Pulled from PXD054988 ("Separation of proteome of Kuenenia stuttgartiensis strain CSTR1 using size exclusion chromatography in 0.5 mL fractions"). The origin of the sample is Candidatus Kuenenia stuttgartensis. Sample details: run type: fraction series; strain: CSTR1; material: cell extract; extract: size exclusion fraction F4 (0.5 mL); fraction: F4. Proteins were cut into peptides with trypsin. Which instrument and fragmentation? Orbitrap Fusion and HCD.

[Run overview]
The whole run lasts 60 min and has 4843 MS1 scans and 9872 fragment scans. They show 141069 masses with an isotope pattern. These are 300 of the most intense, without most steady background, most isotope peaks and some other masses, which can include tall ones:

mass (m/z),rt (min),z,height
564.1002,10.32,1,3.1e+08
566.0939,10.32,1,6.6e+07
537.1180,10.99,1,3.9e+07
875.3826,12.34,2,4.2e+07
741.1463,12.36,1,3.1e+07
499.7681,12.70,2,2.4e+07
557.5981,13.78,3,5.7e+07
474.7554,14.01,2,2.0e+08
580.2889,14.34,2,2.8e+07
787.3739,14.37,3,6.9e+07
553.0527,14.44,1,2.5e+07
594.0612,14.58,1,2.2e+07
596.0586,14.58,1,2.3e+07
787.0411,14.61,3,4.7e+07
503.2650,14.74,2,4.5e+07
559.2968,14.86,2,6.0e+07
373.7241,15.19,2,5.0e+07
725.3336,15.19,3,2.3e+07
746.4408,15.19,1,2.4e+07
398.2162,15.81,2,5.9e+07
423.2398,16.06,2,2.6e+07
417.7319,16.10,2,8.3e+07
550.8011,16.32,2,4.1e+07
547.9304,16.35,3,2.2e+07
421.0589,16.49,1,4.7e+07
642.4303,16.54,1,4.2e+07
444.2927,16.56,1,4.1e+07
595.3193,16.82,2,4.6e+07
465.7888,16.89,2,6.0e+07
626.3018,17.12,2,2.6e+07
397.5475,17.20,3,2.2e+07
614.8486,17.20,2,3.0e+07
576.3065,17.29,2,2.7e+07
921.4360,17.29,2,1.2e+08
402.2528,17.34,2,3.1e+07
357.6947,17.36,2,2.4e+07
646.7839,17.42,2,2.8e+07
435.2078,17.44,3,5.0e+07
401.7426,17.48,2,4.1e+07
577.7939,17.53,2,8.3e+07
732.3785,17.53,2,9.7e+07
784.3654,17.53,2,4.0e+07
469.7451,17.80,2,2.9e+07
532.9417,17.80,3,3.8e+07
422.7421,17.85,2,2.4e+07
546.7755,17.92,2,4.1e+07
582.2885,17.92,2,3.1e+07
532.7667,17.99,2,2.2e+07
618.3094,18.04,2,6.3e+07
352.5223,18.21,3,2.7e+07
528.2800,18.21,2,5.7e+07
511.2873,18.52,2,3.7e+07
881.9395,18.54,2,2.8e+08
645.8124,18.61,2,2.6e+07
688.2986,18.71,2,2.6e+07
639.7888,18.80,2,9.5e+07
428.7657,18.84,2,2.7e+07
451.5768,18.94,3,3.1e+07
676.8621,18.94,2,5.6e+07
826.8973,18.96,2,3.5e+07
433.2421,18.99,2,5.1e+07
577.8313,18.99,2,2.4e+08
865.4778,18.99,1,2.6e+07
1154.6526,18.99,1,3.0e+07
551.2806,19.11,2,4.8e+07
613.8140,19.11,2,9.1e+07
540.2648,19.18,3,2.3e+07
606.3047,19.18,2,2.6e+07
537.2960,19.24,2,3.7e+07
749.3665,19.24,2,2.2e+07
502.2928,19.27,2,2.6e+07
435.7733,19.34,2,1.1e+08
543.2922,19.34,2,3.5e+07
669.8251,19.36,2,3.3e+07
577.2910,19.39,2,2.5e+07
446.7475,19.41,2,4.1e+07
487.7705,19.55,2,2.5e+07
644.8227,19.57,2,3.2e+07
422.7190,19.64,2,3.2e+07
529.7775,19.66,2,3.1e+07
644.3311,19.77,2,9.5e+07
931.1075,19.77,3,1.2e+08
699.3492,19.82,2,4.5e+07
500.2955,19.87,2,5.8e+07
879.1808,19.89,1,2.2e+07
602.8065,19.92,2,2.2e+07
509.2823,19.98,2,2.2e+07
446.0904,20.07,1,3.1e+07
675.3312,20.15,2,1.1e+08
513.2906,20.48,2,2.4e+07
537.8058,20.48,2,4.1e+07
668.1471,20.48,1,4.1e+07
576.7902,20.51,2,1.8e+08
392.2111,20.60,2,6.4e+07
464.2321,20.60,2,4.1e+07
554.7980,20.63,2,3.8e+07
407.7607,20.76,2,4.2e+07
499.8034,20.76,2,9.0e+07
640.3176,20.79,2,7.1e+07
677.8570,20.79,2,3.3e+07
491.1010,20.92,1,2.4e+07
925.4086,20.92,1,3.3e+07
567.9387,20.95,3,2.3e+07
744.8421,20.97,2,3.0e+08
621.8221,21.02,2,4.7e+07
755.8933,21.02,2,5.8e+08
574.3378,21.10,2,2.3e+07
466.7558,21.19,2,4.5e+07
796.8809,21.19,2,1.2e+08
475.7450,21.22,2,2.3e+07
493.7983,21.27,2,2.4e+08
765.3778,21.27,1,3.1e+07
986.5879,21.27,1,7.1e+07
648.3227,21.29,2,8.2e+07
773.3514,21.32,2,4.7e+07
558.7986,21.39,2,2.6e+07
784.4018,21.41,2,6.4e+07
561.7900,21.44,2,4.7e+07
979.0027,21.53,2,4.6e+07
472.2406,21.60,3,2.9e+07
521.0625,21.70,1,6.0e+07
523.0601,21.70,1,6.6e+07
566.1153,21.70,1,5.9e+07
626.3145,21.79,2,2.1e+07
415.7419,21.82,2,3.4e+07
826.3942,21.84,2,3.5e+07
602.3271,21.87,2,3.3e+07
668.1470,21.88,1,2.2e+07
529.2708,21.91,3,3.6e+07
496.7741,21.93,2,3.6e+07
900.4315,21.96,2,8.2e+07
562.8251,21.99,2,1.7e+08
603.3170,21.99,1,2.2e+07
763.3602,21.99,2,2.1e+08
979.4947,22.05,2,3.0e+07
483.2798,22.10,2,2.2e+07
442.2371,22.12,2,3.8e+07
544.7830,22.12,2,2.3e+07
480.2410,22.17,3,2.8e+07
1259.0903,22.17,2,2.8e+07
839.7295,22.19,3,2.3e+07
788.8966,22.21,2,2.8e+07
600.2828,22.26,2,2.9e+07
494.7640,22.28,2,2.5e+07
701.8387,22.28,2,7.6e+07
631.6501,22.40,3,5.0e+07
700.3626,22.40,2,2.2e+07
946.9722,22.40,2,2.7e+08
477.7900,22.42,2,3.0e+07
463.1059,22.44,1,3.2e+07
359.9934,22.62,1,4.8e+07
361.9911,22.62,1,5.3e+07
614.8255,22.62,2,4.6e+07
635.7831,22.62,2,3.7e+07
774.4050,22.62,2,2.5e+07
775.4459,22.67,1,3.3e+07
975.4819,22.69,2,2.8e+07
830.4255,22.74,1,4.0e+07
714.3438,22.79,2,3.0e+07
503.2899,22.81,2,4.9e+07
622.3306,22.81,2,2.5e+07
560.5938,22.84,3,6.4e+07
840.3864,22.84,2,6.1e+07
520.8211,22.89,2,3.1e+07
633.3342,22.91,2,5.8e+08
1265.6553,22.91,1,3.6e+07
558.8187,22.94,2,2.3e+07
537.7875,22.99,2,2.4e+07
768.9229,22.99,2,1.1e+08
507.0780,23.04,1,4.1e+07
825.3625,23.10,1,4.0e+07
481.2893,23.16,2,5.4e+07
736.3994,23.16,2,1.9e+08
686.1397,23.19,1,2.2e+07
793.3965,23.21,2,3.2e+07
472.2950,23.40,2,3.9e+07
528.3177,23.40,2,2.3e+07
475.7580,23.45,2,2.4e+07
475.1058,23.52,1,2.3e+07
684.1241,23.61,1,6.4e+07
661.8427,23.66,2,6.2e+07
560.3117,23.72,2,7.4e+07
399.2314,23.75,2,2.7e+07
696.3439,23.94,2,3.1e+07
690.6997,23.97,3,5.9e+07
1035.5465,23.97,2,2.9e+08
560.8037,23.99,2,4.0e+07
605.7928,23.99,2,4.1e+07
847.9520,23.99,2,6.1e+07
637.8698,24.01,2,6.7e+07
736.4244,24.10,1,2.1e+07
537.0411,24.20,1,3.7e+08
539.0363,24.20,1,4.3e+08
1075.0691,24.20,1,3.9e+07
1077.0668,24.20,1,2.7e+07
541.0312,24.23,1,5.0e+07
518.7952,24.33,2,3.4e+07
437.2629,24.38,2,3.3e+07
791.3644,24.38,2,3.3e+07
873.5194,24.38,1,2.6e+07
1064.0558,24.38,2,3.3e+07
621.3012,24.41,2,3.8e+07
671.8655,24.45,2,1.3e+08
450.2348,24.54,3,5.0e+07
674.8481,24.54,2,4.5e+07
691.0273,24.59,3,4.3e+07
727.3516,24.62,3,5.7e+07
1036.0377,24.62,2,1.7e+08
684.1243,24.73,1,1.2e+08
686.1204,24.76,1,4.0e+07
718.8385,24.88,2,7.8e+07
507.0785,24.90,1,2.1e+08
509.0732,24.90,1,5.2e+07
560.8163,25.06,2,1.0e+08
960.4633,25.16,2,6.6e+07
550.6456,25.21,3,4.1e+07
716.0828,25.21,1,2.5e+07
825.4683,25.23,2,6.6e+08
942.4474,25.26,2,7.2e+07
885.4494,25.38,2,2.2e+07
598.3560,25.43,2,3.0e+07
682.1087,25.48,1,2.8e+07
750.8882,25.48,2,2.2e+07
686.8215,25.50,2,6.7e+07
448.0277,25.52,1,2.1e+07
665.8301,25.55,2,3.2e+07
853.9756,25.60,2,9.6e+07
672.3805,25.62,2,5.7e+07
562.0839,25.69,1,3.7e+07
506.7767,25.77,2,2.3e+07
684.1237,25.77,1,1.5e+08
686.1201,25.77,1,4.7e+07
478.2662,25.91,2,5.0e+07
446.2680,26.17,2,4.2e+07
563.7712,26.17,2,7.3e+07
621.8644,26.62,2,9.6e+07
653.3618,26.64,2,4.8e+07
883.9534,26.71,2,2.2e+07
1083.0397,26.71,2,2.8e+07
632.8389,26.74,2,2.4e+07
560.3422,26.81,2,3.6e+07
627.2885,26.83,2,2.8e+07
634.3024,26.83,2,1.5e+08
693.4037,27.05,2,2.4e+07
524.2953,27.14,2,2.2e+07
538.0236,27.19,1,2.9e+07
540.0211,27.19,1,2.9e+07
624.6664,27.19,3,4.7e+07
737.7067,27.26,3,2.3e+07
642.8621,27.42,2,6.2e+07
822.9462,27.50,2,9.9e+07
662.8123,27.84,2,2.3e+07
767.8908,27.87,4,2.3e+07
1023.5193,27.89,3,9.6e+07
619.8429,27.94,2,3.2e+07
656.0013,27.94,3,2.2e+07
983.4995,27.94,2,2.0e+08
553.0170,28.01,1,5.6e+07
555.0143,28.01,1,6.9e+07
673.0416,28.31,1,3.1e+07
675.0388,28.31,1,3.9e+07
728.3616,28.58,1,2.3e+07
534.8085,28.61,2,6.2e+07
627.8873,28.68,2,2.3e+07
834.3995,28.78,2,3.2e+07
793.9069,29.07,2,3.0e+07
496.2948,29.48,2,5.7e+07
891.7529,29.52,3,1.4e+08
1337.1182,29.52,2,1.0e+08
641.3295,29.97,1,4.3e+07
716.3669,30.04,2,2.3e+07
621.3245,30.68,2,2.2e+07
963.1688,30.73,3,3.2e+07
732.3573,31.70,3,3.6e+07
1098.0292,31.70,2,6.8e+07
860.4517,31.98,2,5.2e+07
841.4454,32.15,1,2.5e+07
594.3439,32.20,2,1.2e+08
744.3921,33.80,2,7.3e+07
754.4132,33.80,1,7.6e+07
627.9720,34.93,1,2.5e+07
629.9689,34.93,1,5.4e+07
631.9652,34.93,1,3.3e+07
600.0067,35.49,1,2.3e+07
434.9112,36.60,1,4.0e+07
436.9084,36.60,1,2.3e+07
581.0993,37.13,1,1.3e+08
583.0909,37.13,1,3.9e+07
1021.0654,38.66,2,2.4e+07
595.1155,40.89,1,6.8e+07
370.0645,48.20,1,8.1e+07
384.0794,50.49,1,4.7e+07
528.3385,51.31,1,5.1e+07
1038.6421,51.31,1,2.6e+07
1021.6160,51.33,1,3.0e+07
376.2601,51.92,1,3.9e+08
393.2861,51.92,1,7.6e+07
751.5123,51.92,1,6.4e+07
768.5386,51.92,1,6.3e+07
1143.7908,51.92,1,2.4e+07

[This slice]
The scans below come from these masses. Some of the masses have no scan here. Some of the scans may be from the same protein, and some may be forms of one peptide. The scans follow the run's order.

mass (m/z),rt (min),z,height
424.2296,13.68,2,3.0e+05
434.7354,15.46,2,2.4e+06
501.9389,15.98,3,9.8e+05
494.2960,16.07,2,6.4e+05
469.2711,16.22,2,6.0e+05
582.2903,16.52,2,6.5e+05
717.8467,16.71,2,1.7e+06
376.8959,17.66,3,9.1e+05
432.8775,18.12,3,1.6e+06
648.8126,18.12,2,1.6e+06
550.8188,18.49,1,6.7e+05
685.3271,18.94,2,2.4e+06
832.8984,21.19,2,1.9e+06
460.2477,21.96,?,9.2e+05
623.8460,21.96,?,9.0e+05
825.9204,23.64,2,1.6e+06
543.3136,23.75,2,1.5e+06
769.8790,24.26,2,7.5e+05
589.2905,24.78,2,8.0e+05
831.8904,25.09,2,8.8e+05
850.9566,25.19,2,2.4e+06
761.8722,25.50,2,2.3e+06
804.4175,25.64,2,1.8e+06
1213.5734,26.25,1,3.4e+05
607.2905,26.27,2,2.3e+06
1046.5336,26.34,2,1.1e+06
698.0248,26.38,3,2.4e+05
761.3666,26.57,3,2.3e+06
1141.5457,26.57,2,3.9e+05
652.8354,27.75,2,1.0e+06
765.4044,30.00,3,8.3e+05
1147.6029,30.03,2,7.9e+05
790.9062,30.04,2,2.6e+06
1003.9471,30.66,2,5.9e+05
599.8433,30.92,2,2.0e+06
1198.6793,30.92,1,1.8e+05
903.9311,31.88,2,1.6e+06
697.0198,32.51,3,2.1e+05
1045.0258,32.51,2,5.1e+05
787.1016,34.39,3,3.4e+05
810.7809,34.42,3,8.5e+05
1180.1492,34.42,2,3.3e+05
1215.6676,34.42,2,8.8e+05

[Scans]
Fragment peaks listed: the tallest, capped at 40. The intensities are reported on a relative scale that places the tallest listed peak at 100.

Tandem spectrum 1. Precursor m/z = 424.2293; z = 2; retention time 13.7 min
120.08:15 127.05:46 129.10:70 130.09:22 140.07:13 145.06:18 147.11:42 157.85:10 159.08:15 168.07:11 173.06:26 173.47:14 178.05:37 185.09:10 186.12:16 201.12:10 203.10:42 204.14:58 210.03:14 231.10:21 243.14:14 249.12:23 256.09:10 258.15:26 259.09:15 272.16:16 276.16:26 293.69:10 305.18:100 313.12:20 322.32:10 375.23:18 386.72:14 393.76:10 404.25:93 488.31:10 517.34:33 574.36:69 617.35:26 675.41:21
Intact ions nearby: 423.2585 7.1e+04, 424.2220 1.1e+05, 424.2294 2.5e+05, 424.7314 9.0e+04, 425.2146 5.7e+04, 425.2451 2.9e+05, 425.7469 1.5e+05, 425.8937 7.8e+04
Annotation:
147.11 → y1
204.14 → y2
305.18 → y3
404.25 → y4
517.34 → y5
574.36 → y6
675.41 → y7
173.06 → b2
129.10 → y1-H2O
130.09 → y1-NH3
186.12 → y2-H2O
386.72 → y8-H2O^2+
256.09 → b3-H2O
313.12 → b4-H2O
145.06 → a2
159.08 → int TG
201.12 → int VT
258.15 → int VTG
272.16 → int TGI
Likeliest peptide: GDTGIVTGK
Confidence in the match: 0.99
Could also be: none
Protein: DUF4438 domain-containing protein (KsCSTR_43230, A0A2C9CI11, Kuenenia stuttgartiensis)

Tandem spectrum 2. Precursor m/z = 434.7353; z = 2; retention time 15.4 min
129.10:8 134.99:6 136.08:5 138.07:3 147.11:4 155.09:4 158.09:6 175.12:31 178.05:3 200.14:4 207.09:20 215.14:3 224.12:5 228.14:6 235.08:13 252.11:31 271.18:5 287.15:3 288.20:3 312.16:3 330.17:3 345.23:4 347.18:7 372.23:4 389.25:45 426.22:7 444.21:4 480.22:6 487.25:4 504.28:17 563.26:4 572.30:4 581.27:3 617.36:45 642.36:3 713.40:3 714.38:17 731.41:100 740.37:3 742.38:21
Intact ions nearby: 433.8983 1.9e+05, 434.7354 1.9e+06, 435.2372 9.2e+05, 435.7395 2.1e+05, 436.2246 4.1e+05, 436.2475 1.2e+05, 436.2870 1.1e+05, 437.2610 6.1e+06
Annotation:
175.12 → y1
288.20 → y2
389.25 → y3
504.28 → y4
617.36 → y5
731.41 → y6
252.11 → b2
480.22 → b4
581.27 → b5
158.09 → y1-NH3
271.18 → y2-NH3
372.23 → y3-NH3
487.25 → y4-NH3
713.40 → y6-H2O
714.38 → y6-NH3
235.08 → b2-NH3
347.18 → b3-H2O
563.26 → b5-H2O
224.12 → a2
426.22 → p-NH3^2+
200.14 → int NL-CO
215.14 → int TL
228.14 → int NL
312.16 → int LDT-H2O
330.17 → int LDT
444.21 → int NLDT
Likeliest peptide: HNLDTLR
Confidence in the match: 0.99
Could also be: none
Protein: DUF4438 domain-containing protein (KsCSTR_43230, A0A2C9CI11, Kuenenia stuttgartiensis)

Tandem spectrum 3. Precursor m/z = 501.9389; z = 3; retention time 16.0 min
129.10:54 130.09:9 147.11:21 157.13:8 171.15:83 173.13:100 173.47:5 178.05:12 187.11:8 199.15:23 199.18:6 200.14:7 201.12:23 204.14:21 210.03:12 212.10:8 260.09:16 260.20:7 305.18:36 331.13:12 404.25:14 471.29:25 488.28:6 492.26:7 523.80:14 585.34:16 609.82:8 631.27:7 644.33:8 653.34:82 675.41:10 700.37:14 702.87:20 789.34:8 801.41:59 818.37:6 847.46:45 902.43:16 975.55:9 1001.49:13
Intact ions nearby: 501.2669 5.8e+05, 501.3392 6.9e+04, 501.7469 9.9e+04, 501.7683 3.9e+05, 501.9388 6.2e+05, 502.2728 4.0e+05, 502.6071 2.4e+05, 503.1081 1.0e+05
Compared with scan 1, the neutral mass is about 656.35 Da heavier. The peaks in common include scan 1's y1, y2, y3, y4 and y7.
Annotation:
147.11 → y1
204.14 → y2
305.18 → y3
404.25 → y4
675.41 → y7
847.46 → y9
975.55 → y10
488.28 → y10^2+
523.80 → y11^2+
609.82 → y13^2+
653.34 → y14^2+
702.87 → y15^2+
199.15 → b2
129.10 → y1-H2O
130.09 → y1-NH3
187.11 → y2-NH3
644.33 → y14-H2O^2+
171.15 → a2
173.13 → int VT-CO
200.14 → int AK
201.12 → int VT
260.09 → int SGD
331.13 → int SGDA
Likeliest peptide: VVSGDAKGDTGIVTGK
Confidence in the match: 0.99
Could also be: none
Protein: DUF4438 domain-containing protein (KsCSTR_43230, A0A2C9CI11, Kuenenia stuttgartiensis)

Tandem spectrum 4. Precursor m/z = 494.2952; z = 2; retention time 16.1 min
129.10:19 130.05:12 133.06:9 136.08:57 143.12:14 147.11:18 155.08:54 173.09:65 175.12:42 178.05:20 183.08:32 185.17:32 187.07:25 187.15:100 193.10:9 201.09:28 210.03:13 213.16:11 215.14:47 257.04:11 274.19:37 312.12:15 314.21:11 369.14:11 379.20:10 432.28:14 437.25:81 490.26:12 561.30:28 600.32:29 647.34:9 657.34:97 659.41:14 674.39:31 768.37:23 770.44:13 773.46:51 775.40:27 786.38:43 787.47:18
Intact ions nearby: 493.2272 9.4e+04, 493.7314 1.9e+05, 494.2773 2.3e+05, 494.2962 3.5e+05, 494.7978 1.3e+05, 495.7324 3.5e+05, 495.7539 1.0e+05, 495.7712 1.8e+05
Annotation:
147.11 → y1
490.26 → y4
561.30 → y5
674.39 → y6
773.46 → y7
215.14 → b2
314.21 → b3
129.10 → y1-H2O
187.15 → a2
Likeliest peptide: TIVIATQNK
Confidence in the match: 0.90
Could also be: none
Protein: dITP/XTP pyrophosphatase (KsCSTR_42810, A0A2C9CI57, Kuenenia stuttgartiensis)

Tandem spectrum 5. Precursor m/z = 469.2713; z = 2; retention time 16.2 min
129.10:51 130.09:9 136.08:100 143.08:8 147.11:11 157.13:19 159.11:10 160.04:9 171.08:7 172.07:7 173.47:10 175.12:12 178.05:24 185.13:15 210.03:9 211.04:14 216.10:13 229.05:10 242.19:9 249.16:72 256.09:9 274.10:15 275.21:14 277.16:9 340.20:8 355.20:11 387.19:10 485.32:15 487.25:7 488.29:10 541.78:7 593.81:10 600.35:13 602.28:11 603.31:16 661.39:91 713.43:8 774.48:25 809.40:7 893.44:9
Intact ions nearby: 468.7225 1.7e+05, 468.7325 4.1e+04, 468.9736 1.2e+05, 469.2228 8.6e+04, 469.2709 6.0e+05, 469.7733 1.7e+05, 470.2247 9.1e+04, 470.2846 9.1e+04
Annotation:
147.11 → y1
275.21 → y2
661.39 → y6
774.48 → y7
277.16 → b2
129.10 → y1-H2O
130.09 → y1-NH3
249.16 → a2
242.19 → int IK
256.09 → int GSE-H2O
274.10 → int GSE
387.19 → int LGSE
136.08 → Y immonium
Likeliest peptide: YLGSEIKK
Confidence in the match: 0.90
Could also be: none
Protein: Chaperone protein DnaK (dnaK, Q1Q021, Kuenenia stuttgartiensis)

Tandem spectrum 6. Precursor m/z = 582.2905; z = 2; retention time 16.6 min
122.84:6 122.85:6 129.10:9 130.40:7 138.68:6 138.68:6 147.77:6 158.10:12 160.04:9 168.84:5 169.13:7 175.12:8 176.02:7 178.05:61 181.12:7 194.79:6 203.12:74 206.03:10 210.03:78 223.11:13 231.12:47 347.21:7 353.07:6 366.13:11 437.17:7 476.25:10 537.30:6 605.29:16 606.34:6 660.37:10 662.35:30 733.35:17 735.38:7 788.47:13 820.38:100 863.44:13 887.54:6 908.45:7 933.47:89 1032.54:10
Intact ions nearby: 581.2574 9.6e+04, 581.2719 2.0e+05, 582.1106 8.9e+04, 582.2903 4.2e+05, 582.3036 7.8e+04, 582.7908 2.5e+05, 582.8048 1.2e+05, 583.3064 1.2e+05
Annotation:
175.12 → y1
347.21 → y3
476.25 → y4
605.29 → y5
733.35 → y6
820.38 → y7
933.47 → y8
1032.54 → y9
231.12 → b2
203.12 → a2
Likeliest peptide: MVISQEEATR
Confidence in the match: 0.99
Could also be: none
Protein: Chaperone protein ClpB (clpC, Q1Q1E8, Kuenenia stuttgartiensis)

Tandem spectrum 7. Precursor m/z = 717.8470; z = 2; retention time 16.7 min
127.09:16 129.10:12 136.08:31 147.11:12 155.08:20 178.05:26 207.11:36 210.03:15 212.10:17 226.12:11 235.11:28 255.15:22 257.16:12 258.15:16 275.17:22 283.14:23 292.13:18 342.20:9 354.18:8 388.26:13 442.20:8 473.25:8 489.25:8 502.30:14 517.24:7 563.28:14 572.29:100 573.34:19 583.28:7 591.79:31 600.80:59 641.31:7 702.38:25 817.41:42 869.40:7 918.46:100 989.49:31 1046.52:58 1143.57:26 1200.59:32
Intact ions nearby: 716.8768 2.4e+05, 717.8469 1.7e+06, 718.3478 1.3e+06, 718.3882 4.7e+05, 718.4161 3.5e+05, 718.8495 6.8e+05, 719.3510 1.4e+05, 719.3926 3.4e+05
Annotation:
147.11 → y1
275.17 → y2
388.26 → y3
502.30 → y4
573.34 → y5
702.38 → y6
817.41 → y7
918.46 → y8
989.49 → y9
1046.52 → y10
1143.57 → y11
572.29 → y11^2+
1200.59 → y12
600.80 → y12^2+
235.11 → b2
292.13 → b3
517.24 → b6
129.10 → y1-H2O
257.16 → y2-H2O
258.15 → y2-NH3
563.28 → y11-H2O^2+
591.79 → y12-H2O^2+
207.11 → a2
489.25 → a6
127.09 → int GP-CO
155.08 → int GP
212.10 → int GPG
226.12 → int AGP
283.14 → int AGPG
442.20 → int PGATD
136.08 → Y immonium
Likeliest peptide: YAGPGATDEANIQK
Confidence in the match: 0.99
Could also be: none
Protein: dITP/XTP pyrophosphatase (KsCSTR_42810, A0A2C9CI57, Kuenenia stuttgartiensis)

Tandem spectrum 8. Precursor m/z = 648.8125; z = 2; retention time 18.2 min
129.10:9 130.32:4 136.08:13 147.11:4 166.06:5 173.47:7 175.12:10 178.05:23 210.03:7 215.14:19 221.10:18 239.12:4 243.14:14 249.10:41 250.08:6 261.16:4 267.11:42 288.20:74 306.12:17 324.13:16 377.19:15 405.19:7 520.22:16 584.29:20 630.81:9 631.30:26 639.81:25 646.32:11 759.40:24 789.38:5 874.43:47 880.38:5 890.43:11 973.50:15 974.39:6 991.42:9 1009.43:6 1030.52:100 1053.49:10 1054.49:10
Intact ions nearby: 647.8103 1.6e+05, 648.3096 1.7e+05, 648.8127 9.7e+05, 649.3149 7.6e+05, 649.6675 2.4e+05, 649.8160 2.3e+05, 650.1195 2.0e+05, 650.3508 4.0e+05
Annotation:
175.12 → y1
288.20 → y2
646.32 → y5
759.40 → y6
874.43 → y7
973.50 → y8
1030.52 → y9
584.29 → y10^2+
267.11 → b2
324.13 → b3
1009.43 → b9
249.10 → b2-H2O
306.12 → b3-H2O
405.19 → b4-H2O
520.22 → b5-H2O
991.42 → b9-H2O
239.12 → a2
639.81 → p-H2O^2+
Likeliest peptide: EHGVDLNEDIR
Confidence in the match: 0.99
Could also be: none
Protein: Chaperone protein DnaK (dnaK, Q1Q021, Kuenenia stuttgartiensis)

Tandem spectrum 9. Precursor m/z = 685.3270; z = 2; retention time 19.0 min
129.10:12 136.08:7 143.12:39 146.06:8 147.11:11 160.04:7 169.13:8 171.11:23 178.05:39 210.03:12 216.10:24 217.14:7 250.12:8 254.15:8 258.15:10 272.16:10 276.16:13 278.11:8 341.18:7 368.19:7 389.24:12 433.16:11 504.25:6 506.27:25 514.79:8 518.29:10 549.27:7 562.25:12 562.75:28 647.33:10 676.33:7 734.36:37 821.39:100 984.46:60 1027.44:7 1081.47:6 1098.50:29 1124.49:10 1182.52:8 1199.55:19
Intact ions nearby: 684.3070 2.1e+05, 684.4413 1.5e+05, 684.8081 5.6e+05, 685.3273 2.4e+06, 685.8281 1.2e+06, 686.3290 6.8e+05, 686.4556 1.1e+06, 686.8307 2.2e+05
Annotation:
147.11 → y1
276.16 → y2
389.24 → y3
518.29 → y4
647.33 → y5
734.36 → y6
821.39 → y7
984.46 → y8
1098.50 → y9
1199.55 → y10
171.11 → b2
272.16 → b3
549.27 → b5
129.10 → y1-H2O
258.15 → y2-H2O
1081.47 → y9-NH3
1182.52 → y10-NH3
254.15 → b3-H2O
368.19 → b4-H2O
143.12 → a2
676.33 → p-H2O^2+
216.10 → int TN
250.12 → int NY-CO
278.11 → int NY
433.16 → int SSEE
136.08 → Y immonium
Likeliest peptide: GLTNYSSEEIEK
Confidence in the match: 0.99
Could also be: none
Protein: Glutamate 5-kinase (proB, Q1Q407, Kuenenia stuttgartiensis)

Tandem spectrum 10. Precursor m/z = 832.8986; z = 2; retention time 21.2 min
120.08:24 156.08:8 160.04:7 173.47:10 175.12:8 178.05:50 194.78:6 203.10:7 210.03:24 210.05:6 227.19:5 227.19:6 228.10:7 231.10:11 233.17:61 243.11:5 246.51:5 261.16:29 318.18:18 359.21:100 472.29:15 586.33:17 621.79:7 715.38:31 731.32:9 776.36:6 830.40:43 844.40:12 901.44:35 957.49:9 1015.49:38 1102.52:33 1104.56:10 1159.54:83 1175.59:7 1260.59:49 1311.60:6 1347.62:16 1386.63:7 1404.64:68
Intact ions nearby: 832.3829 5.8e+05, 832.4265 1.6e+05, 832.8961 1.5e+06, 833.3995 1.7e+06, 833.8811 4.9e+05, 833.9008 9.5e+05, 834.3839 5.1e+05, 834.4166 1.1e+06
Annotation:
175.12 → y1
359.21 → y3
472.29 → y4
586.33 → y5
715.38 → y6
830.40 → y7
901.44 → y8
1015.49 → y9
1102.52 → y10
1159.54 → y11
1260.59 → y12
1347.62 → y13
1404.64 → y14
776.36 → y15^2+
261.16 → b2
318.18 → b3
621.79 → y12-H2O^2+
1386.63 → b14-NH3
233.17 → a2
120.08 → F immonium
Likeliest peptide: LFGSTGSNADENLPSR
Confidence in the match: 0.99
Could also be: none
Protein: CRISPR system Cms endoribonuclease Csm3 (csm, Q1Q3H6, Kuenenia stuttgartiensis)

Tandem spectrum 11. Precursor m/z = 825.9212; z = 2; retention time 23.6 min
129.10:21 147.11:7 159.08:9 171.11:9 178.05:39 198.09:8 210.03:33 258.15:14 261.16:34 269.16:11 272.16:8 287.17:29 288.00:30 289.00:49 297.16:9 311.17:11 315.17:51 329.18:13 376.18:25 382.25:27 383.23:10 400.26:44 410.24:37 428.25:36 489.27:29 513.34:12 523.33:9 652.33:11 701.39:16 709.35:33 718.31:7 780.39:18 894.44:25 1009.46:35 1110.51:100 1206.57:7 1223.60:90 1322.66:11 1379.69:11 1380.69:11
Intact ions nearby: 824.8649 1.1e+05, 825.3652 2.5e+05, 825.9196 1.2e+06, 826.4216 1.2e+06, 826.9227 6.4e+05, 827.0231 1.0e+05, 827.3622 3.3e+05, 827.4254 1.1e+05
Annotation:
147.11 → y1
261.16 → y2
376.18 → y3
489.27 → y4
652.33 → y5
709.35 → y6
780.39 → y7
894.44 → y8
1009.46 → y9
1110.51 → y10
1223.60 → y11
1322.66 → y12
1379.69 → y13
171.11 → b2
272.16 → b3
329.18 → b4
428.25 → b5
129.10 → y1-H2O
1206.57 → y11-NH3
311.17 → b4-H2O
410.24 → b5-H2O
523.33 → b6-H2O
400.26 → a5
159.08 → int GT
258.15 → int TGV
315.17 → int GTGV
1380.69 → y13 M+1
Likeliest peptide: IGTGVITDNAGYLDNK
Confidence in the match: 0.99
Could also be: none
Protein: Glutamate 5-kinase (proB, Q1Q407, Kuenenia stuttgartiensis)

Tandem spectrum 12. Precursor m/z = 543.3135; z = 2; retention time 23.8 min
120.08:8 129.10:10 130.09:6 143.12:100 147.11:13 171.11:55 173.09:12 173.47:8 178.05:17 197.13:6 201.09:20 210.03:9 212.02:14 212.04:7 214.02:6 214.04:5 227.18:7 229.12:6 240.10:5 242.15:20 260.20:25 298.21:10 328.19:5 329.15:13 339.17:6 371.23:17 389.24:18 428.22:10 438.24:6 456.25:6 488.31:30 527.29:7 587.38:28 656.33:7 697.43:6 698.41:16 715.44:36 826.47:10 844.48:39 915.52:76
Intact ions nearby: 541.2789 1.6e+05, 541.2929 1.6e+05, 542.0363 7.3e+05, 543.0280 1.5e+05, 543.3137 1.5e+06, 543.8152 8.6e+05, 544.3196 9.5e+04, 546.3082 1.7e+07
Annotation:
147.11 → y1
260.20 → y2
389.24 → y3
488.31 → y4
587.38 → y5
715.44 → y6
844.48 → y7
915.52 → y8
171.11 → b2
242.15 → b3
129.10 → y1-H2O
130.09 → y1-NH3
371.23 → y3-H2O
697.43 → y6-H2O
698.41 → y6-NH3
826.47 → y7-H2O
143.12 → a2
173.09 → int AE-CO
201.09 → int AE
229.12 → int VE
328.19 → int VVE
329.15 → int AEQ
428.22 → int AEQV
456.25 → int EQVV
Likeliest peptide: GLAEQVVELK
Confidence in the match: 0.99
Could also be: none
Protein: Glutamate 5-kinase (proB, Q1Q407, Kuenenia stuttgartiensis)

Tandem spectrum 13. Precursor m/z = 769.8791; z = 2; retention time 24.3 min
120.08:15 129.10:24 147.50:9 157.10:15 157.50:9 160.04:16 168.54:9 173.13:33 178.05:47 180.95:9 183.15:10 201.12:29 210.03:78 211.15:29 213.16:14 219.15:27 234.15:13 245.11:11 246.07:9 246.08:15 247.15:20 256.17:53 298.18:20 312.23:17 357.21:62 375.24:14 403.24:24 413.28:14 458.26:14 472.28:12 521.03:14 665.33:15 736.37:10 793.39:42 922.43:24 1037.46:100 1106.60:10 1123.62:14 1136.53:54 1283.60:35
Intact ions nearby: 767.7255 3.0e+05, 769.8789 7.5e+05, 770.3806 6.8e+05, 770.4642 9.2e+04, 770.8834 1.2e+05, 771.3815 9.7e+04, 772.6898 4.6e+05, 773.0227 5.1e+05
Annotation:
234.15 → y2
665.33 → y6
736.37 → y7
793.39 → y8
922.43 → y9
1037.46 → y10
1136.53 → y11
1283.60 → y12
157.10 → b2
256.17 → b3
403.24 → b4
129.10 → a2
375.24 → a4
173.13 → int LS-CO
201.12 → int LS
219.15 → int VF-CO
247.15 → int VF
120.08 → F immonium
Likeliest peptide: GVVFVDEGAC(+57.02)SALSK
Confidence in the match: 0.99
Could also be: none
Protein: Glutamate 5-kinase (proB, Q1Q407, Kuenenia stuttgartiensis)

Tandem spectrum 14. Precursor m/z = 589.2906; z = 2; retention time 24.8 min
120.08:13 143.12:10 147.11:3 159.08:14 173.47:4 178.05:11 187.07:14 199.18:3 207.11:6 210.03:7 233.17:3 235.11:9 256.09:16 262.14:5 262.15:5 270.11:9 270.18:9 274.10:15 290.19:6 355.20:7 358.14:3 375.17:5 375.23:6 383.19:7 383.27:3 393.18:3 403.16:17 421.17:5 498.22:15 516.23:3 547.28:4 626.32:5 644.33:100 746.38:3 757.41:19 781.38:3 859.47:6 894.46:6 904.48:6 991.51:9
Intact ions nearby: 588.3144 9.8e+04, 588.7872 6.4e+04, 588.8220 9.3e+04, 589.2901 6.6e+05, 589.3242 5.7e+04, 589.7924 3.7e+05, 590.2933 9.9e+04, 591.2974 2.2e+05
Annotation:
147.11 → y1
262.14 → y2
375.23 → y3
547.28 → y5
644.33 → y6
757.41 → y7
904.48 → y8
991.51 → y9
187.07 → b2
274.10 → b3
421.17 → b4
626.32 → y6-H2O
256.09 → b3-H2O
403.16 → b4-H2O
159.08 → a2
393.18 → a4
207.11 → int SF-CO
235.11 → int SF
270.11 → int PGD
383.19 → int IPGD
498.22 → int PGDID
120.08 → F immonium
Likeliest peptide: DASFIPGDIDK
Confidence in the match: 0.99
Could also be: none
Protein: Chaperone protein DnaK (dnaK, Q1Q021, Kuenenia stuttgartiensis)

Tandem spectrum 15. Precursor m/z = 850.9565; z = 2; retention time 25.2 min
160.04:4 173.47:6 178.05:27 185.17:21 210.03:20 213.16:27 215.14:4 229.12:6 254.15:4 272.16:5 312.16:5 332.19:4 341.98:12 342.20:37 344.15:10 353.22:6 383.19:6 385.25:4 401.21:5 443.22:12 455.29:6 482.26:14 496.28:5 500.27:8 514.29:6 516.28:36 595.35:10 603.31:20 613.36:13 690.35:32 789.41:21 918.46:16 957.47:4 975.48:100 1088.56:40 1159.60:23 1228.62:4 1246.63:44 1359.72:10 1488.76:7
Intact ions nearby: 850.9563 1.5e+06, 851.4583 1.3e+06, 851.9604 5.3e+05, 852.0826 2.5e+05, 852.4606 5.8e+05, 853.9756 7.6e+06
Annotation:
332.19 → y4
516.28 → y6
603.31 → y7
690.35 → y8
789.41 → y9
918.46 → y10
975.48 → y11
1088.56 → y12
1159.60 → y13
1246.63 → y14
1359.72 → y15
1488.76 → y16
213.16 → b2
342.20 → b3
455.29 → b4
613.36 → b6
957.47 → y11-H2O
1228.62 → y14-H2O
595.35 → b6-H2O
185.17 → a2
229.12 → int VE
254.15 → int ISA-H2O
272.16 → int ISA
385.25 → int ISAL
401.21 → int EISA
Likeliest peptide: LVEISALGEVSSPSGGAK
Confidence in the match: 0.99
Could also be: none
Protein: DUF4438 domain-containing protein (KsCSTR_43230, A0A2C9CI11, Kuenenia stuttgartiensis)

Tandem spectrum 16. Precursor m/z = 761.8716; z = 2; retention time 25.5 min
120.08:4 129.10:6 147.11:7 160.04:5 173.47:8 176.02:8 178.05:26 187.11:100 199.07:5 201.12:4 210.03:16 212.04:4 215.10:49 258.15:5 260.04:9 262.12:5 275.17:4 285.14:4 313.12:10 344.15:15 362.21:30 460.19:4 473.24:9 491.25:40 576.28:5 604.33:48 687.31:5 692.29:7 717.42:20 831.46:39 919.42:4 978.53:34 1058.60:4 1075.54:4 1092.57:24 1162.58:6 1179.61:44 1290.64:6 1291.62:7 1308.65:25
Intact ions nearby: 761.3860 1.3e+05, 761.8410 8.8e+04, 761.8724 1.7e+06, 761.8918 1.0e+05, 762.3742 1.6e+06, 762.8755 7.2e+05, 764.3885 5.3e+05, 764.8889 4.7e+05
Annotation:
147.11 → y1
275.17 → y2
362.21 → y3
491.25 → y4
604.33 → y5
717.42 → y6
831.46 → y7
978.53 → y8
1092.57 → y9
1179.61 → y10
1308.65 → y11
215.10 → b2
344.15 → b3
692.29 → b6
919.42 → b8
129.10 → y1-H2O
258.15 → y2-NH3
473.24 → y4-H2O
1075.54 → y9-NH3
1162.58 → y10-NH3
1290.64 → y11-H2O
1291.62 → y11-NH3
187.11 → a2
262.12 → int NF
120.08 → F immonium
Likeliest peptide: DVESNFNIIESQK
Confidence in the match: 0.99
Could also be: none
Protein: Chaperone protein DnaK (dnaK, Q1Q021, Kuenenia stuttgartiensis)

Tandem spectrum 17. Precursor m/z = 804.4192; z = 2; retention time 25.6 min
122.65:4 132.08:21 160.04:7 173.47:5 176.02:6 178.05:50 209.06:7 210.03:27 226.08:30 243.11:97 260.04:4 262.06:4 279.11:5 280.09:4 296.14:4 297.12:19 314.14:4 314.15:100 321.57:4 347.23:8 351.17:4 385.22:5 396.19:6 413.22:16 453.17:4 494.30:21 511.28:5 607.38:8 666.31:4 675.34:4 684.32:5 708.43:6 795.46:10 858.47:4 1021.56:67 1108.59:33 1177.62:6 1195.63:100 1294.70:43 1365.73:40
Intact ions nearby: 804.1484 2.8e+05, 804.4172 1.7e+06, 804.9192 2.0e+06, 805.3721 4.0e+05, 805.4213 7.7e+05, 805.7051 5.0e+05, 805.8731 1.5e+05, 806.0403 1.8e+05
Annotation:
347.23 → y3
494.30 → y4
607.38 → y5
708.43 → y6
795.46 → y7
1021.56 → y9
511.28 → y9^2+
1108.59 → y10
1195.63 → y11
1294.70 → y12
1365.73 → y13
243.11 → b2
314.15 → b3
413.22 → b4
1177.62 → y11-H2O
226.08 → b2-NH3
296.14 → b3-H2O
297.12 → b3-NH3
396.19 → b4-NH3
385.22 → a4
314.14 → int SPE
675.34 → int PESTIF
Likeliest peptide: NQAVSSPESTIFSIK
Confidence in the match: 0.99
Could also be: none
Protein: Chaperone protein DnaK (dnaK, Q1Q021, Kuenenia stuttgartiensis)

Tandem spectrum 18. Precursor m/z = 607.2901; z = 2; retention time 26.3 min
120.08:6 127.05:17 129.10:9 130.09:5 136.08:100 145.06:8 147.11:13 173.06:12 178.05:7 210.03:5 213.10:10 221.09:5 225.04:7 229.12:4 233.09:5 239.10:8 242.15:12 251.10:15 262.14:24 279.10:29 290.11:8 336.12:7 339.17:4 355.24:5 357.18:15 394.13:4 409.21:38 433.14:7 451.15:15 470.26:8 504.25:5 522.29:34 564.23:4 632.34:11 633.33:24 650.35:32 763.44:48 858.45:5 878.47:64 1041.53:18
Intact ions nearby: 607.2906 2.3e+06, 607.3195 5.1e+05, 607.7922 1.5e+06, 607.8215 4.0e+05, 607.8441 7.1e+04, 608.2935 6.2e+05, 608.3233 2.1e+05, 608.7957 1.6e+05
Annotation:
147.11 → y1
262.14 → y2
409.21 → y3
522.29 → y4
650.35 → y5
763.44 → y6
878.47 → y7
1041.53 → y8
173.06 → b2
336.12 → b3
451.15 → b4
564.23 → b5
129.10 → y1-H2O
130.09 → y1-NH3
632.34 → y5-H2O
633.33 → y5-NH3
433.14 → b4-H2O
145.06 → a2
229.12 → int DI
242.15 → int IQ
251.10 → int DY-CO
279.10 → int DY
355.24 → int IQL
357.18 → int DIQ
394.13 → int DYD
470.26 → int DIQL
504.25 → int QLFD
120.08 → F immonium
136.08 → Y immonium
Likeliest peptide: GDYDIQLFDK
Confidence in the match: 0.99
Could also be: none
Protein: DUF4438 domain-containing protein (KsCSTR_43230, A0A2C9CI11, Kuenenia stuttgartiensis)

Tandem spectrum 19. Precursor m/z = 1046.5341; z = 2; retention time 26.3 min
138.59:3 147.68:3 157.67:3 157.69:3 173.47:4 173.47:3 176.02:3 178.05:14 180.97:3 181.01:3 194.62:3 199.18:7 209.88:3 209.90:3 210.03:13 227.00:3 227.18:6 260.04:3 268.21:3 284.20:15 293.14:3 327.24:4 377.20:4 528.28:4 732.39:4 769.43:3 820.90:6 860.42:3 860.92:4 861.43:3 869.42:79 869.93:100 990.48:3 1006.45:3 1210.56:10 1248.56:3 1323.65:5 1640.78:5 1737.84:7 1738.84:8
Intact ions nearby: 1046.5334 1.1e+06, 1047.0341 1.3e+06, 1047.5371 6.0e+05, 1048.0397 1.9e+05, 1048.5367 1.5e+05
Annotation:
377.20 → y3
732.39 → y7
861.43 → y8
990.48 → y9
1210.56 → y11
1323.65 → y12
1640.78 → y15
820.90 → y15^2+
1737.84 → y16
869.42 → y16^2+
227.18 → b2
284.20 → b3
769.43 → b8
860.42 → y16-H2O^2+
199.18 → a2
528.28 → int PPGYI
860.92 → y16-H2O^2+ M+1
869.93 → y16^2+ M+1
1738.84 → y16 M+1
Likeliest peptide: LIGAPPGYIGYEEGGQLTEK
Confidence in the match: 0.99
Could also be: none
Protein: Chaperone protein ClpB (clpC, Q1Q1E8, Kuenenia stuttgartiensis)

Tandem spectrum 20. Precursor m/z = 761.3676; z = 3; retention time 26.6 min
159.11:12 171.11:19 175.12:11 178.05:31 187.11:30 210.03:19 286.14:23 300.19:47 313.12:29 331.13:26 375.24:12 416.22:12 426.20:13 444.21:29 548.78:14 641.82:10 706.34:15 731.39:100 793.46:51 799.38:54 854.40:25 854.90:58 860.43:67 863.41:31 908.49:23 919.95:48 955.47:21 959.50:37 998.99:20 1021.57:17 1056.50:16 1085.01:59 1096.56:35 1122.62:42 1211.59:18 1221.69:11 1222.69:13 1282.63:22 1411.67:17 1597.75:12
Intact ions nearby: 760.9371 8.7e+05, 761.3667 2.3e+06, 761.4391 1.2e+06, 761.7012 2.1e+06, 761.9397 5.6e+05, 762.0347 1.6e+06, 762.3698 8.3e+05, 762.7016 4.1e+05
Annotation:
175.12 → y1
375.24 → y3
731.39 → y6
860.43 → y7
959.50 → y8
1096.56 → y9
548.78 → y9^2+
1211.59 → y10
1282.63 → y11
641.82 → y11^2+
1411.67 → y12
706.34 → y12^2+
1597.75 → y13
799.38 → y13^2+
863.41 → y14^2+
919.95 → y15^2+
955.47 → y16^2+
998.99 → y17^2+
1056.50 → y18^2+
1085.01 → y19^2+
171.11 → b2
286.14 → b3
444.21 → b5
854.90 → y14-NH3^2+
426.20 → b5-H2O
854.40 → b8-NH3
416.22 → a5
331.13 → int GDSA
Likeliest peptide: IGDSAIQWEADHVEPC(+57.02)VSIR
Confidence in the match: 0.99
Could also be: none
Protein: DUF4438 domain-containing protein (KsCSTR_43230, A0A2C9CI11, Kuenenia stuttgartiensis)
Probable co-eluting peptide: SVLVTIDPEGHILK (2+, m/z 760.94): b2 187.11, b3 300.19, y7 793.46, y8 908.49, y9 1021.57, y10 1122.62, y11 1221.69

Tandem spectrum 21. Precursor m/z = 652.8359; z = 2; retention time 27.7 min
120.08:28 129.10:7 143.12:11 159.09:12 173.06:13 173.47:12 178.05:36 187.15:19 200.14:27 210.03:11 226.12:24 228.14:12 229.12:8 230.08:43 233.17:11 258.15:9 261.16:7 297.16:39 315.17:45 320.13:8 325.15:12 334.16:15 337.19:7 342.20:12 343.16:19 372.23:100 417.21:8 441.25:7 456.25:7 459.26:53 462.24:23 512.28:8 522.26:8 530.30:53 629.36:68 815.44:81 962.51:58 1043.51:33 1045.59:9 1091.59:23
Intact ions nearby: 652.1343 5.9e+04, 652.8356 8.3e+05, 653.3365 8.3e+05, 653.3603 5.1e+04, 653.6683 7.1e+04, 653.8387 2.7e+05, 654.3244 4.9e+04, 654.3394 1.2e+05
Annotation:
372.23 → y3
459.26 → y4
530.30 → y5
629.36 → y6
815.44 → y7
962.51 → y8
173.06 → b2
230.08 → b3
343.16 → b4
129.10 → y1-H2O
258.15 → y2-NH3
441.25 → y4-H2O
512.28 → y5-H2O
325.15 → b4-H2O
315.17 → a4
226.12 → int PQ
233.17 → int LF-CO
261.16 → int LF
334.16 → int FW
120.08 → F immonium
159.09 → W immonium
Likeliest peptide: GDGLFWVASPQK
Confidence in the match: 0.99
Could also be: none
Protein: Putative 3-oxoacyl carrier protein reductase (fabG, Q1PZC3, Kuenenia stuttgartiensis)

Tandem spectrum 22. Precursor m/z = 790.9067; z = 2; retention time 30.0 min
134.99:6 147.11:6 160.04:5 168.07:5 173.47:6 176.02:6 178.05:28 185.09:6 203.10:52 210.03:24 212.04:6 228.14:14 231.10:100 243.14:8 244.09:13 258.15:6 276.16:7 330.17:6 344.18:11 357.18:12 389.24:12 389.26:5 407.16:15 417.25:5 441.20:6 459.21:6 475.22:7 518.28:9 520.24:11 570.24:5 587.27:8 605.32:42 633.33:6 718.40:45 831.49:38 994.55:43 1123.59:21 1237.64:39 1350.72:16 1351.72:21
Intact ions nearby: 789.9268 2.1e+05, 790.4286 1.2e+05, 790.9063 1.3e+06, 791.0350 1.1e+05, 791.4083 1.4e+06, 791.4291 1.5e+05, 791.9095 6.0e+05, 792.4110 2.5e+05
Annotation:
147.11 → y1
276.16 → y2
389.24 → y3
518.28 → y4
605.32 → y5
718.40 → y6
831.49 → y7
994.55 → y8
1123.59 → y9
1237.64 → y10
1350.72 → y11
231.10 → b2
344.18 → b3
587.27 → b5
258.15 → y2-H2O
441.20 → b4-NH3
570.24 → b5-NH3
203.10 → a2
228.14 → int IN
243.14 → int EI
244.09 → int NE
330.17 → int ISE
357.18 → int EIN
407.16 → int NEY
459.21 → int SELE
520.24 → int INEY
1351.72 → y11 M+1
Likeliest peptide: TEINEYIISELEK
Confidence in the match: 0.99
Could also be: none
Protein: Phosphate acyltransferase (plsX, Q1PYH2, Kuenenia stuttgartiensis)

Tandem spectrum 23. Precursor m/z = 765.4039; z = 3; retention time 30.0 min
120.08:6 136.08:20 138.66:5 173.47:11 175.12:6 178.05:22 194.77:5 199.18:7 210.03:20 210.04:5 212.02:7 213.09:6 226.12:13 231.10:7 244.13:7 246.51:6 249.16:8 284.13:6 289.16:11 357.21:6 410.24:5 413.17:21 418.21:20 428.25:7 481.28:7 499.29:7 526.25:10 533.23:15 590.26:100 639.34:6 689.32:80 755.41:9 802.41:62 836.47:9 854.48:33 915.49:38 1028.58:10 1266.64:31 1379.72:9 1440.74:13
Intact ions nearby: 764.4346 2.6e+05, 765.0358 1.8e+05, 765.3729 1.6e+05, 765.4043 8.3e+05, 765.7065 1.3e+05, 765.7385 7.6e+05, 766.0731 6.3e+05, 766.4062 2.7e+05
Annotation:
175.12 → y1
289.16 → y2
418.21 → y3
533.23 → y4
590.26 → y5
689.32 → y6
802.41 → y7
915.49 → y8
1028.58 → y9
1440.74 → y13
244.13 → b3
357.21 → b4
428.25 → b5
499.29 → b6
755.41 → b8
854.48 → b9
1266.64 → b13
1379.72 → b14
226.12 → b3-H2O
410.24 → b5-H2O
481.28 → b6-H2O
836.47 → b9-H2O
213.09 → int PD
284.13 → int PDA
413.17 → int PDAE
526.25 → int PDAEI
639.34 → int PDAEII
Likeliest peptide: GSVLAAQQVPDAEIILVGDENR
Confidence in the match: 0.99
Could also be: none
Protein: Phosphate acyltransferase (plsX, Q1PYH2, Kuenenia stuttgartiensis)

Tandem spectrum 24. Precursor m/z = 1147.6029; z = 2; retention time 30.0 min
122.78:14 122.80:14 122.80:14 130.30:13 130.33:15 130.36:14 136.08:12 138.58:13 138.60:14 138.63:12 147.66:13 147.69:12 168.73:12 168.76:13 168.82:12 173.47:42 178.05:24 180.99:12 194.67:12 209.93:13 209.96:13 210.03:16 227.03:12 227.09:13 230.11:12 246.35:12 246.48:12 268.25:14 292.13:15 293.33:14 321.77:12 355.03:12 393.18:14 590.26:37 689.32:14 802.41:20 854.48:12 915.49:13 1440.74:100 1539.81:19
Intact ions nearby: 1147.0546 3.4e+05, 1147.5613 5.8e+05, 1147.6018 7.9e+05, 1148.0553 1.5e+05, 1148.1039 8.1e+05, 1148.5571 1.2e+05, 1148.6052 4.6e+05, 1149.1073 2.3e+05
The same neutral mass as scan 23, in a different charge state and at about the same time. Shared peaks include scan 23's b9, y5, y6, y7, y8 and y13.
Annotation:
590.26 → y5
689.32 → y6
802.41 → y7
915.49 → y8
1440.74 → y13
1539.81 → y14
854.48 → b9
Likeliest peptide: GSVLAAQQVPDAEIILVGDENR
Confidence in the match: 0.90
Could also be: none
Protein: Phosphate acyltransferase (plsX, Q1PYH2, Kuenenia stuttgartiensis)

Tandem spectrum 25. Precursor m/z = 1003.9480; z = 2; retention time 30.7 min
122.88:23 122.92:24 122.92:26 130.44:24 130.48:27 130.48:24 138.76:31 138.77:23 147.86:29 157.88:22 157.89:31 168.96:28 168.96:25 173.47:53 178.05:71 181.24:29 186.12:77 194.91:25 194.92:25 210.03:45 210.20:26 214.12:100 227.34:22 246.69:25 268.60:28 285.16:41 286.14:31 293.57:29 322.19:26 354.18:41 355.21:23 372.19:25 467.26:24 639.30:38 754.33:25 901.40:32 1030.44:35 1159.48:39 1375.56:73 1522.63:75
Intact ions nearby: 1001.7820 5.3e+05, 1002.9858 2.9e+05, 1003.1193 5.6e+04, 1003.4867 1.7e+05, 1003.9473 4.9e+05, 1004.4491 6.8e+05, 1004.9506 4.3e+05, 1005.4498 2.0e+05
Annotation:
639.30 → y5
754.33 → y6
901.40 → y7
1030.44 → y8
1159.48 → y9
1375.56 → y11
1522.63 → y12
214.12 → b2
285.16 → b3
372.19 → b4
354.18 → b4-H2O
467.26 → b5-H2O
186.12 → a2
Likeliest peptide: NVASLFSEEEFDSEEFK
Confidence in the match: 0.99
Could also be: none
Protein: Chaperone protein DnaK (dnaK, Q1Q021, Kuenenia stuttgartiensis)

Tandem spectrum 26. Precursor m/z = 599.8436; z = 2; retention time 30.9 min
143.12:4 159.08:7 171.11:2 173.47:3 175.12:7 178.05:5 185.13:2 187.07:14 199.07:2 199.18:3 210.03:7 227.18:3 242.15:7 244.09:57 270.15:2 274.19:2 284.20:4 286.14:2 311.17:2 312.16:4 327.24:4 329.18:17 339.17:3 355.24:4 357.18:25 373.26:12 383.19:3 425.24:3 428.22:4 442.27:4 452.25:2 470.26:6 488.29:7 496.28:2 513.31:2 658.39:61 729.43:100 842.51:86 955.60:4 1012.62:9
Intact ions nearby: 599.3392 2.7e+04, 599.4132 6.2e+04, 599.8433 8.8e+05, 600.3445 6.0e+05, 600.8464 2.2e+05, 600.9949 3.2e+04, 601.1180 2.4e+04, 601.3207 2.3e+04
Annotation:
175.12 → y1
274.19 → y2
373.26 → y3
488.29 → y4
658.39 → y6
729.43 → y7
842.51 → y8
955.60 → y9
1012.62 → y10
187.07 → b2
244.09 → b3
357.18 → b4
470.26 → b5
339.17 → b4-H2O
452.25 → b5-H2O
159.08 → a2
329.18 → a4
442.27 → a5
143.12 → int GL-CO
171.11 → int GL
185.13 → int LA
199.18 → int LL-CO
227.18 → int LL
242.15 → int AGL
284.20 → int GLL
286.14 → int GLD
355.24 → int AGLL
Likeliest peptide: DAGLLAGLDVVR
Confidence in the match: 0.99
Could also be: none
Protein: Chaperone protein DnaK (dnaK, Q1Q021, Kuenenia stuttgartiensis)

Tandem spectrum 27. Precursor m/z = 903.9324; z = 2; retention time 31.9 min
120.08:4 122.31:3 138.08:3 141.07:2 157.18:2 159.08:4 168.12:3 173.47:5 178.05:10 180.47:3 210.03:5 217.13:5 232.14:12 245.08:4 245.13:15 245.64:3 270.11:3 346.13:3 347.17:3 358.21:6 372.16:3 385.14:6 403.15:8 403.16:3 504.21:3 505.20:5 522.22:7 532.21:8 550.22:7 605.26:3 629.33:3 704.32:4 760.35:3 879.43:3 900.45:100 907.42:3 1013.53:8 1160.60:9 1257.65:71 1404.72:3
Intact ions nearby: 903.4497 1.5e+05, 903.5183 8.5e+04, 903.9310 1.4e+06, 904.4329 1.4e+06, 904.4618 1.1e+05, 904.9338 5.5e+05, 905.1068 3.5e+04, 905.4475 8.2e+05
Annotation:
232.14 → y2
347.17 → y3
605.26 → y5
704.32 → y6
900.45 → y8
1013.53 → y9
1160.60 → y10
1257.65 → y11
629.33 → y11^2+
1404.72 → y12
159.08 → b2
403.15 → b4
550.22 → b5
907.42 → b8
141.07 → b2-H2O
270.11 → b3-H2O
385.14 → b4-H2O
532.21 → b5-H2O
522.22 → a5
879.43 → a8
217.13 → int FP-CO
245.08 → int ED
245.13 → int FP
346.13 → int TED
358.21 → int PFI
120.08 → F immonium
Likeliest peptide: GTEDFPFIPVVEEDGR
Confidence in the match: 0.99
Could also be: none
Protein: dITP/XTP pyrophosphatase (KsCSTR_42810, A0A2C9CI57, Kuenenia stuttgartiensis)

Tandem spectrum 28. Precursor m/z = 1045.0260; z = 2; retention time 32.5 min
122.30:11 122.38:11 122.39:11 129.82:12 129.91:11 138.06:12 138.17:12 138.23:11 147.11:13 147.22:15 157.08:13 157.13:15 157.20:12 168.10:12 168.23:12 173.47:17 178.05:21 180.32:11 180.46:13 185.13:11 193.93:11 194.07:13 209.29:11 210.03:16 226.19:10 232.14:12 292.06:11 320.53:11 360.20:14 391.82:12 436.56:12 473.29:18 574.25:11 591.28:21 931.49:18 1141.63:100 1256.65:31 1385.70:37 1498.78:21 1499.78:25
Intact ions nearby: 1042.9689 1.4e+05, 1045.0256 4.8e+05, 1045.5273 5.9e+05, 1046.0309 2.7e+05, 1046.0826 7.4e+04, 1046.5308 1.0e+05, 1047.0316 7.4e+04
Annotation:
232.14 → y2
360.20 → y3
473.29 → y4
931.49 → y8
1141.63 → y10
1256.65 → y11
1385.70 → y12
1498.78 → y13
185.13 → b2
591.28 → b5
574.25 → b5-NH3
157.13 → a2
1499.78 → y13 M+1
Likeliest peptide: AIENYLEDPLSEEILQGR
Confidence in the match: 0.99
Could also be: none
Protein: Chaperone protein ClpB (clpC, Q1Q1E8, Kuenenia stuttgartiensis)

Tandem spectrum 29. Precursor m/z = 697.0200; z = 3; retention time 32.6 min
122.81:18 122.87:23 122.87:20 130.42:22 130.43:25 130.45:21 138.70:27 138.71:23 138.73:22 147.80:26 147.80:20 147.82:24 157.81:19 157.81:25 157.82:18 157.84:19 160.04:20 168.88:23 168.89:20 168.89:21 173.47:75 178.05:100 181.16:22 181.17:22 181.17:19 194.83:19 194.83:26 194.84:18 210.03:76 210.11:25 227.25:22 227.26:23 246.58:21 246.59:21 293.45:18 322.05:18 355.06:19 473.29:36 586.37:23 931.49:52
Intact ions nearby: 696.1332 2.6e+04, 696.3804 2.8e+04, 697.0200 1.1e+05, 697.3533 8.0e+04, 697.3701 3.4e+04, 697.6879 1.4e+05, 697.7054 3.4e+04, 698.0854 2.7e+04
Annotation:
473.29 → y4
586.37 → y5
931.49 → y8
Likeliest peptide: AIENYLEDPLSEEILQGR
Confidence in the match: 0.60
Could also be: none
Protein: Chaperone protein ClpB (clpC, Q1Q1E8, Kuenenia stuttgartiensis), if the peptide is right

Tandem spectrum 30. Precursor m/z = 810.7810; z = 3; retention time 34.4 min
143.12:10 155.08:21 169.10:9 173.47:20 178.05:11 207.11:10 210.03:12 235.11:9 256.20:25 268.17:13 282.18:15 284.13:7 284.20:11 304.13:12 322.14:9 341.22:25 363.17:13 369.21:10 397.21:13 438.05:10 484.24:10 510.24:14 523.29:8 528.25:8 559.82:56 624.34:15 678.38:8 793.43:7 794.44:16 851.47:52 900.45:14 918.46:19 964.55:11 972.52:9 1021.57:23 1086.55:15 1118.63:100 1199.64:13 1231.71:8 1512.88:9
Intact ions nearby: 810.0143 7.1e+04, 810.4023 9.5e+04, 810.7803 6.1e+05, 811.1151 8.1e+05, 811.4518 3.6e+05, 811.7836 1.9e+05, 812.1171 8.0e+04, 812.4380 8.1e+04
Annotation:
523.29 → y4
624.34 → y5
369.21 → y6^2+
794.44 → y7
851.47 → y8
964.55 → y9
1021.57 → y10
1118.63 → y11
559.82 → y11^2+
1231.71 → y12
1512.88 → y15
235.11 → b2
322.14 → b3
918.46 → b9
1086.55 → b11
1199.64 → b12
304.13 → b3-H2O
900.45 → b9-H2O
207.11 → a2
155.08 → int PG
169.10 → int PA
268.17 → int GIP
282.18 → int IPA
284.13 → int PEG
341.22 → int IGGI
397.21 → int PEGI
Likeliest peptide: AYSISPEGIPAILPGIGGITYNVK
Confidence in the match: 0.99
Could also be: none
Protein: DUF4438 domain-containing protein (KsCSTR_43230, A0A2C9CI11, Kuenenia stuttgartiensis)

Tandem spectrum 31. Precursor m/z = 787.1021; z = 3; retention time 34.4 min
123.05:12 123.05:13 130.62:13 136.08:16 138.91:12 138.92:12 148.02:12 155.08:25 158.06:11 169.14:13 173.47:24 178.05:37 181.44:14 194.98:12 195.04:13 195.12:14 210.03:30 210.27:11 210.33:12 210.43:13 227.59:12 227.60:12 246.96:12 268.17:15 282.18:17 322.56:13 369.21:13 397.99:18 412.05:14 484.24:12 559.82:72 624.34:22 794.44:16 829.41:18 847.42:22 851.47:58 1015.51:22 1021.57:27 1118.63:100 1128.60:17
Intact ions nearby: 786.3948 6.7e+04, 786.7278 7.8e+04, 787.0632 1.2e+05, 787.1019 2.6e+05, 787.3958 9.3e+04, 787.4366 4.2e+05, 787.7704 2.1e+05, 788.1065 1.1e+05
Against scan 30, this peptide measures about 71.04 Da lighter. The two peak together, so the shorter may have broken off the longer in the ion source. Shared peaks include scan 30's y5, y6^2+, y7, y8, y10, y11 and y11^2+. Shifted by that mass: that scan's b9 to 847.42 (b8 here), b11 to 1015.51 (b10 here), b12 to 1128.60 (b11 here).
Annotation:
624.34 → y5
369.21 → y6^2+
794.44 → y7
851.47 → y8
1021.57 → y10
1118.63 → y11
559.82 → y11^2+
847.42 → b8
1015.51 → b10
1128.60 → b11
829.41 → b8-H2O
155.08 → int PG
268.17 → int GIP
282.18 → int IPA
136.08 → Y immonium
Likeliest peptide: YSISPEGIPAILPGIGGITYNVK
Confidence in the match: 0.90
Could also be: none
Protein: DUF4438 domain-containing protein (KsCSTR_43230, A0A2C9CI11, Kuenenia stuttgartiensis)

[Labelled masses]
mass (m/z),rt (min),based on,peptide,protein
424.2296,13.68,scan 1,GDTGIVTGK,DUF4438 domain-containing protein (A0A2C9CI11)
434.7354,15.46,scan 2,HNLDTLR,DUF4438 domain-containing protein (A0A2C9CI11)
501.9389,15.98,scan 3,VVSGDAKGDTGIVTGK,DUF4438 domain-containing protein (A0A2C9CI11)
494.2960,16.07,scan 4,TIVIATQNK,dITP/XTP pyrophosphatase (A0A2C9CI57)
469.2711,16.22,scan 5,YLGSEIKK,dnaK
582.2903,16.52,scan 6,MVISQEEATR,clpC
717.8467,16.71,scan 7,YAGPGATDEANIQK,dITP/XTP pyrophosphatase (A0A2C9CI57)
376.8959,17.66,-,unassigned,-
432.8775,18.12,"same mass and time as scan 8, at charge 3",EHGVDLNEDIR,dnaK
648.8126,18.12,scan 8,EHGVDLNEDIR,dnaK
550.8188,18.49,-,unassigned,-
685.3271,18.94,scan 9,GLTNYSSEEIEK,proB
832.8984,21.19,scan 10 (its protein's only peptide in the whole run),LFGSTGSNADENLPSR,csm (rests on one peptide)
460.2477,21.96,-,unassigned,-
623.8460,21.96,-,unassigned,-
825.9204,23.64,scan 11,IGTGVITDNAGYLDNK,proB
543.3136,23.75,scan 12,GLAEQVVELK,proB
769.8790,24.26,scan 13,GVVFVDEGAC(+57.02)SALSK,proB
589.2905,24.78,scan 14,DASFIPGDIDK,dnaK
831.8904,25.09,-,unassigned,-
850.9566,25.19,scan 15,LVEISALGEVSSPSGGAK,DUF4438 domain-containing protein (A0A2C9CI11)
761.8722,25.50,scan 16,DVESNFNIIESQK,dnaK
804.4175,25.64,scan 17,NQAVSSPESTIFSIK,dnaK
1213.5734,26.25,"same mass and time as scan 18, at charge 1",GDYDIQLFDK,DUF4438 domain-containing protein (A0A2C9CI11)
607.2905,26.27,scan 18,GDYDIQLFDK,DUF4438 domain-containing protein (A0A2C9CI11)
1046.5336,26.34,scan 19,LIGAPPGYIGYEEGGQLTEK,clpC
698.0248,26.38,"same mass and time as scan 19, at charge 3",LIGAPPGYIGYEEGGQLTEK,clpC
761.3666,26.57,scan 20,IGDSAIQWEADHVEPC(+57.02)VSIR,DUF4438 domain-containing protein (A0A2C9CI11)
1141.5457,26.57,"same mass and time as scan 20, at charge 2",IGDSAIQWEADHVEPC(+57.02)VSIR,DUF4438 domain-containing protein (A0A2C9CI11)
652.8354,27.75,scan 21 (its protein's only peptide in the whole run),GDGLFWVASPQK,fabG (rests on one peptide)
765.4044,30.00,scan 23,GSVLAAQQVPDAEIILVGDENR,plsX
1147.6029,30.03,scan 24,GSVLAAQQVPDAEIILVGDENR,plsX
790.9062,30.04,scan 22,TEINEYIISELEK,plsX
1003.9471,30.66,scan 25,NVASLFSEEEFDSEEFK,dnaK
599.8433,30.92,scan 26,DAGLLAGLDVVR,dnaK
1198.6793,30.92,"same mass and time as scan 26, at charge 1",DAGLLAGLDVVR,dnaK
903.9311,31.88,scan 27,GTEDFPFIPVVEEDGR,dITP/XTP pyrophosphatase (A0A2C9CI57)
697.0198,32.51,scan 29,AIENYLEDPLSEEILQGR (uncertain),"clpC, if the peptide is right"
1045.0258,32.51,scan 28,AIENYLEDPLSEEILQGR,clpC
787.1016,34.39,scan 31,YSISPEGIPAILPGIGGITYNVK,DUF4438 domain-containing protein (A0A2C9CI11)
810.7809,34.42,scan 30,AYSISPEGIPAILPGIGGITYNVK,DUF4438 domain-containing protein (A0A2C9CI11)
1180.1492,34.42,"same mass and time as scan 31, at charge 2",YSISPEGIPAILPGIGGITYNVK,DUF4438 domain-containing protein (A0A2C9CI11)
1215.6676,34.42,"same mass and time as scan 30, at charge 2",AYSISPEGIPAILPGIGGITYNVK,DUF4438 domain-containing protein (A0A2C9CI11)

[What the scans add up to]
- Scans 1, 2, 3, 15, 18, 20, 30 and 31: 8 peptides of DUF4438 domain-containing protein (KsCSTR_43230, A0A2C9CI11, Kuenenia stuttgartiensis). These scans cover residues 8-69, 91-106, 197-206 and 212-218 of its 299 residues.
- Scans 4, 7 and 27: 3 peptides of dITP/XTP pyrophosphatase (KsCSTR_42810, A0A2C9CI57, Kuenenia stuttgartiensis). These scans cover residues 12-20, 40-55 and 99-112 of its 213 residues.
- Scans 5, 8, 14, 16, 17, 25 and 26: 7 peptides of Chaperone protein DnaK (dnaK, Q1Q021, Kuenenia stuttgartiensis). These scans cover residues 55-69, 105-112, 131-142, 217-227, 292-302 and 478-507 of its 586 residues.
- Scans 6, 19 and 28: 3 peptides of Chaperone protein ClpB (clpC, Q1Q1E8, Kuenenia stuttgartiensis). These scans cover residues 514-523, 591-610 and 773-790 of its 826 residues. Scan 29 may belong here too.
- Scans 9, 11, 12 and 13: 4 peptides of Glutamate 5-kinase (proB, Q1Q407, Kuenenia stuttgartiensis). These scans cover residues 22-37, 41-50, 288-302 and 339-350 of its 380 residues.
- Scans 22, 23 and 24: 2 peptides of Phosphate acyltransferase (plsX, Q1PYH2, Kuenenia stuttgartiensis). These scans cover residues 20-41 and 317-329 of its 338 residues.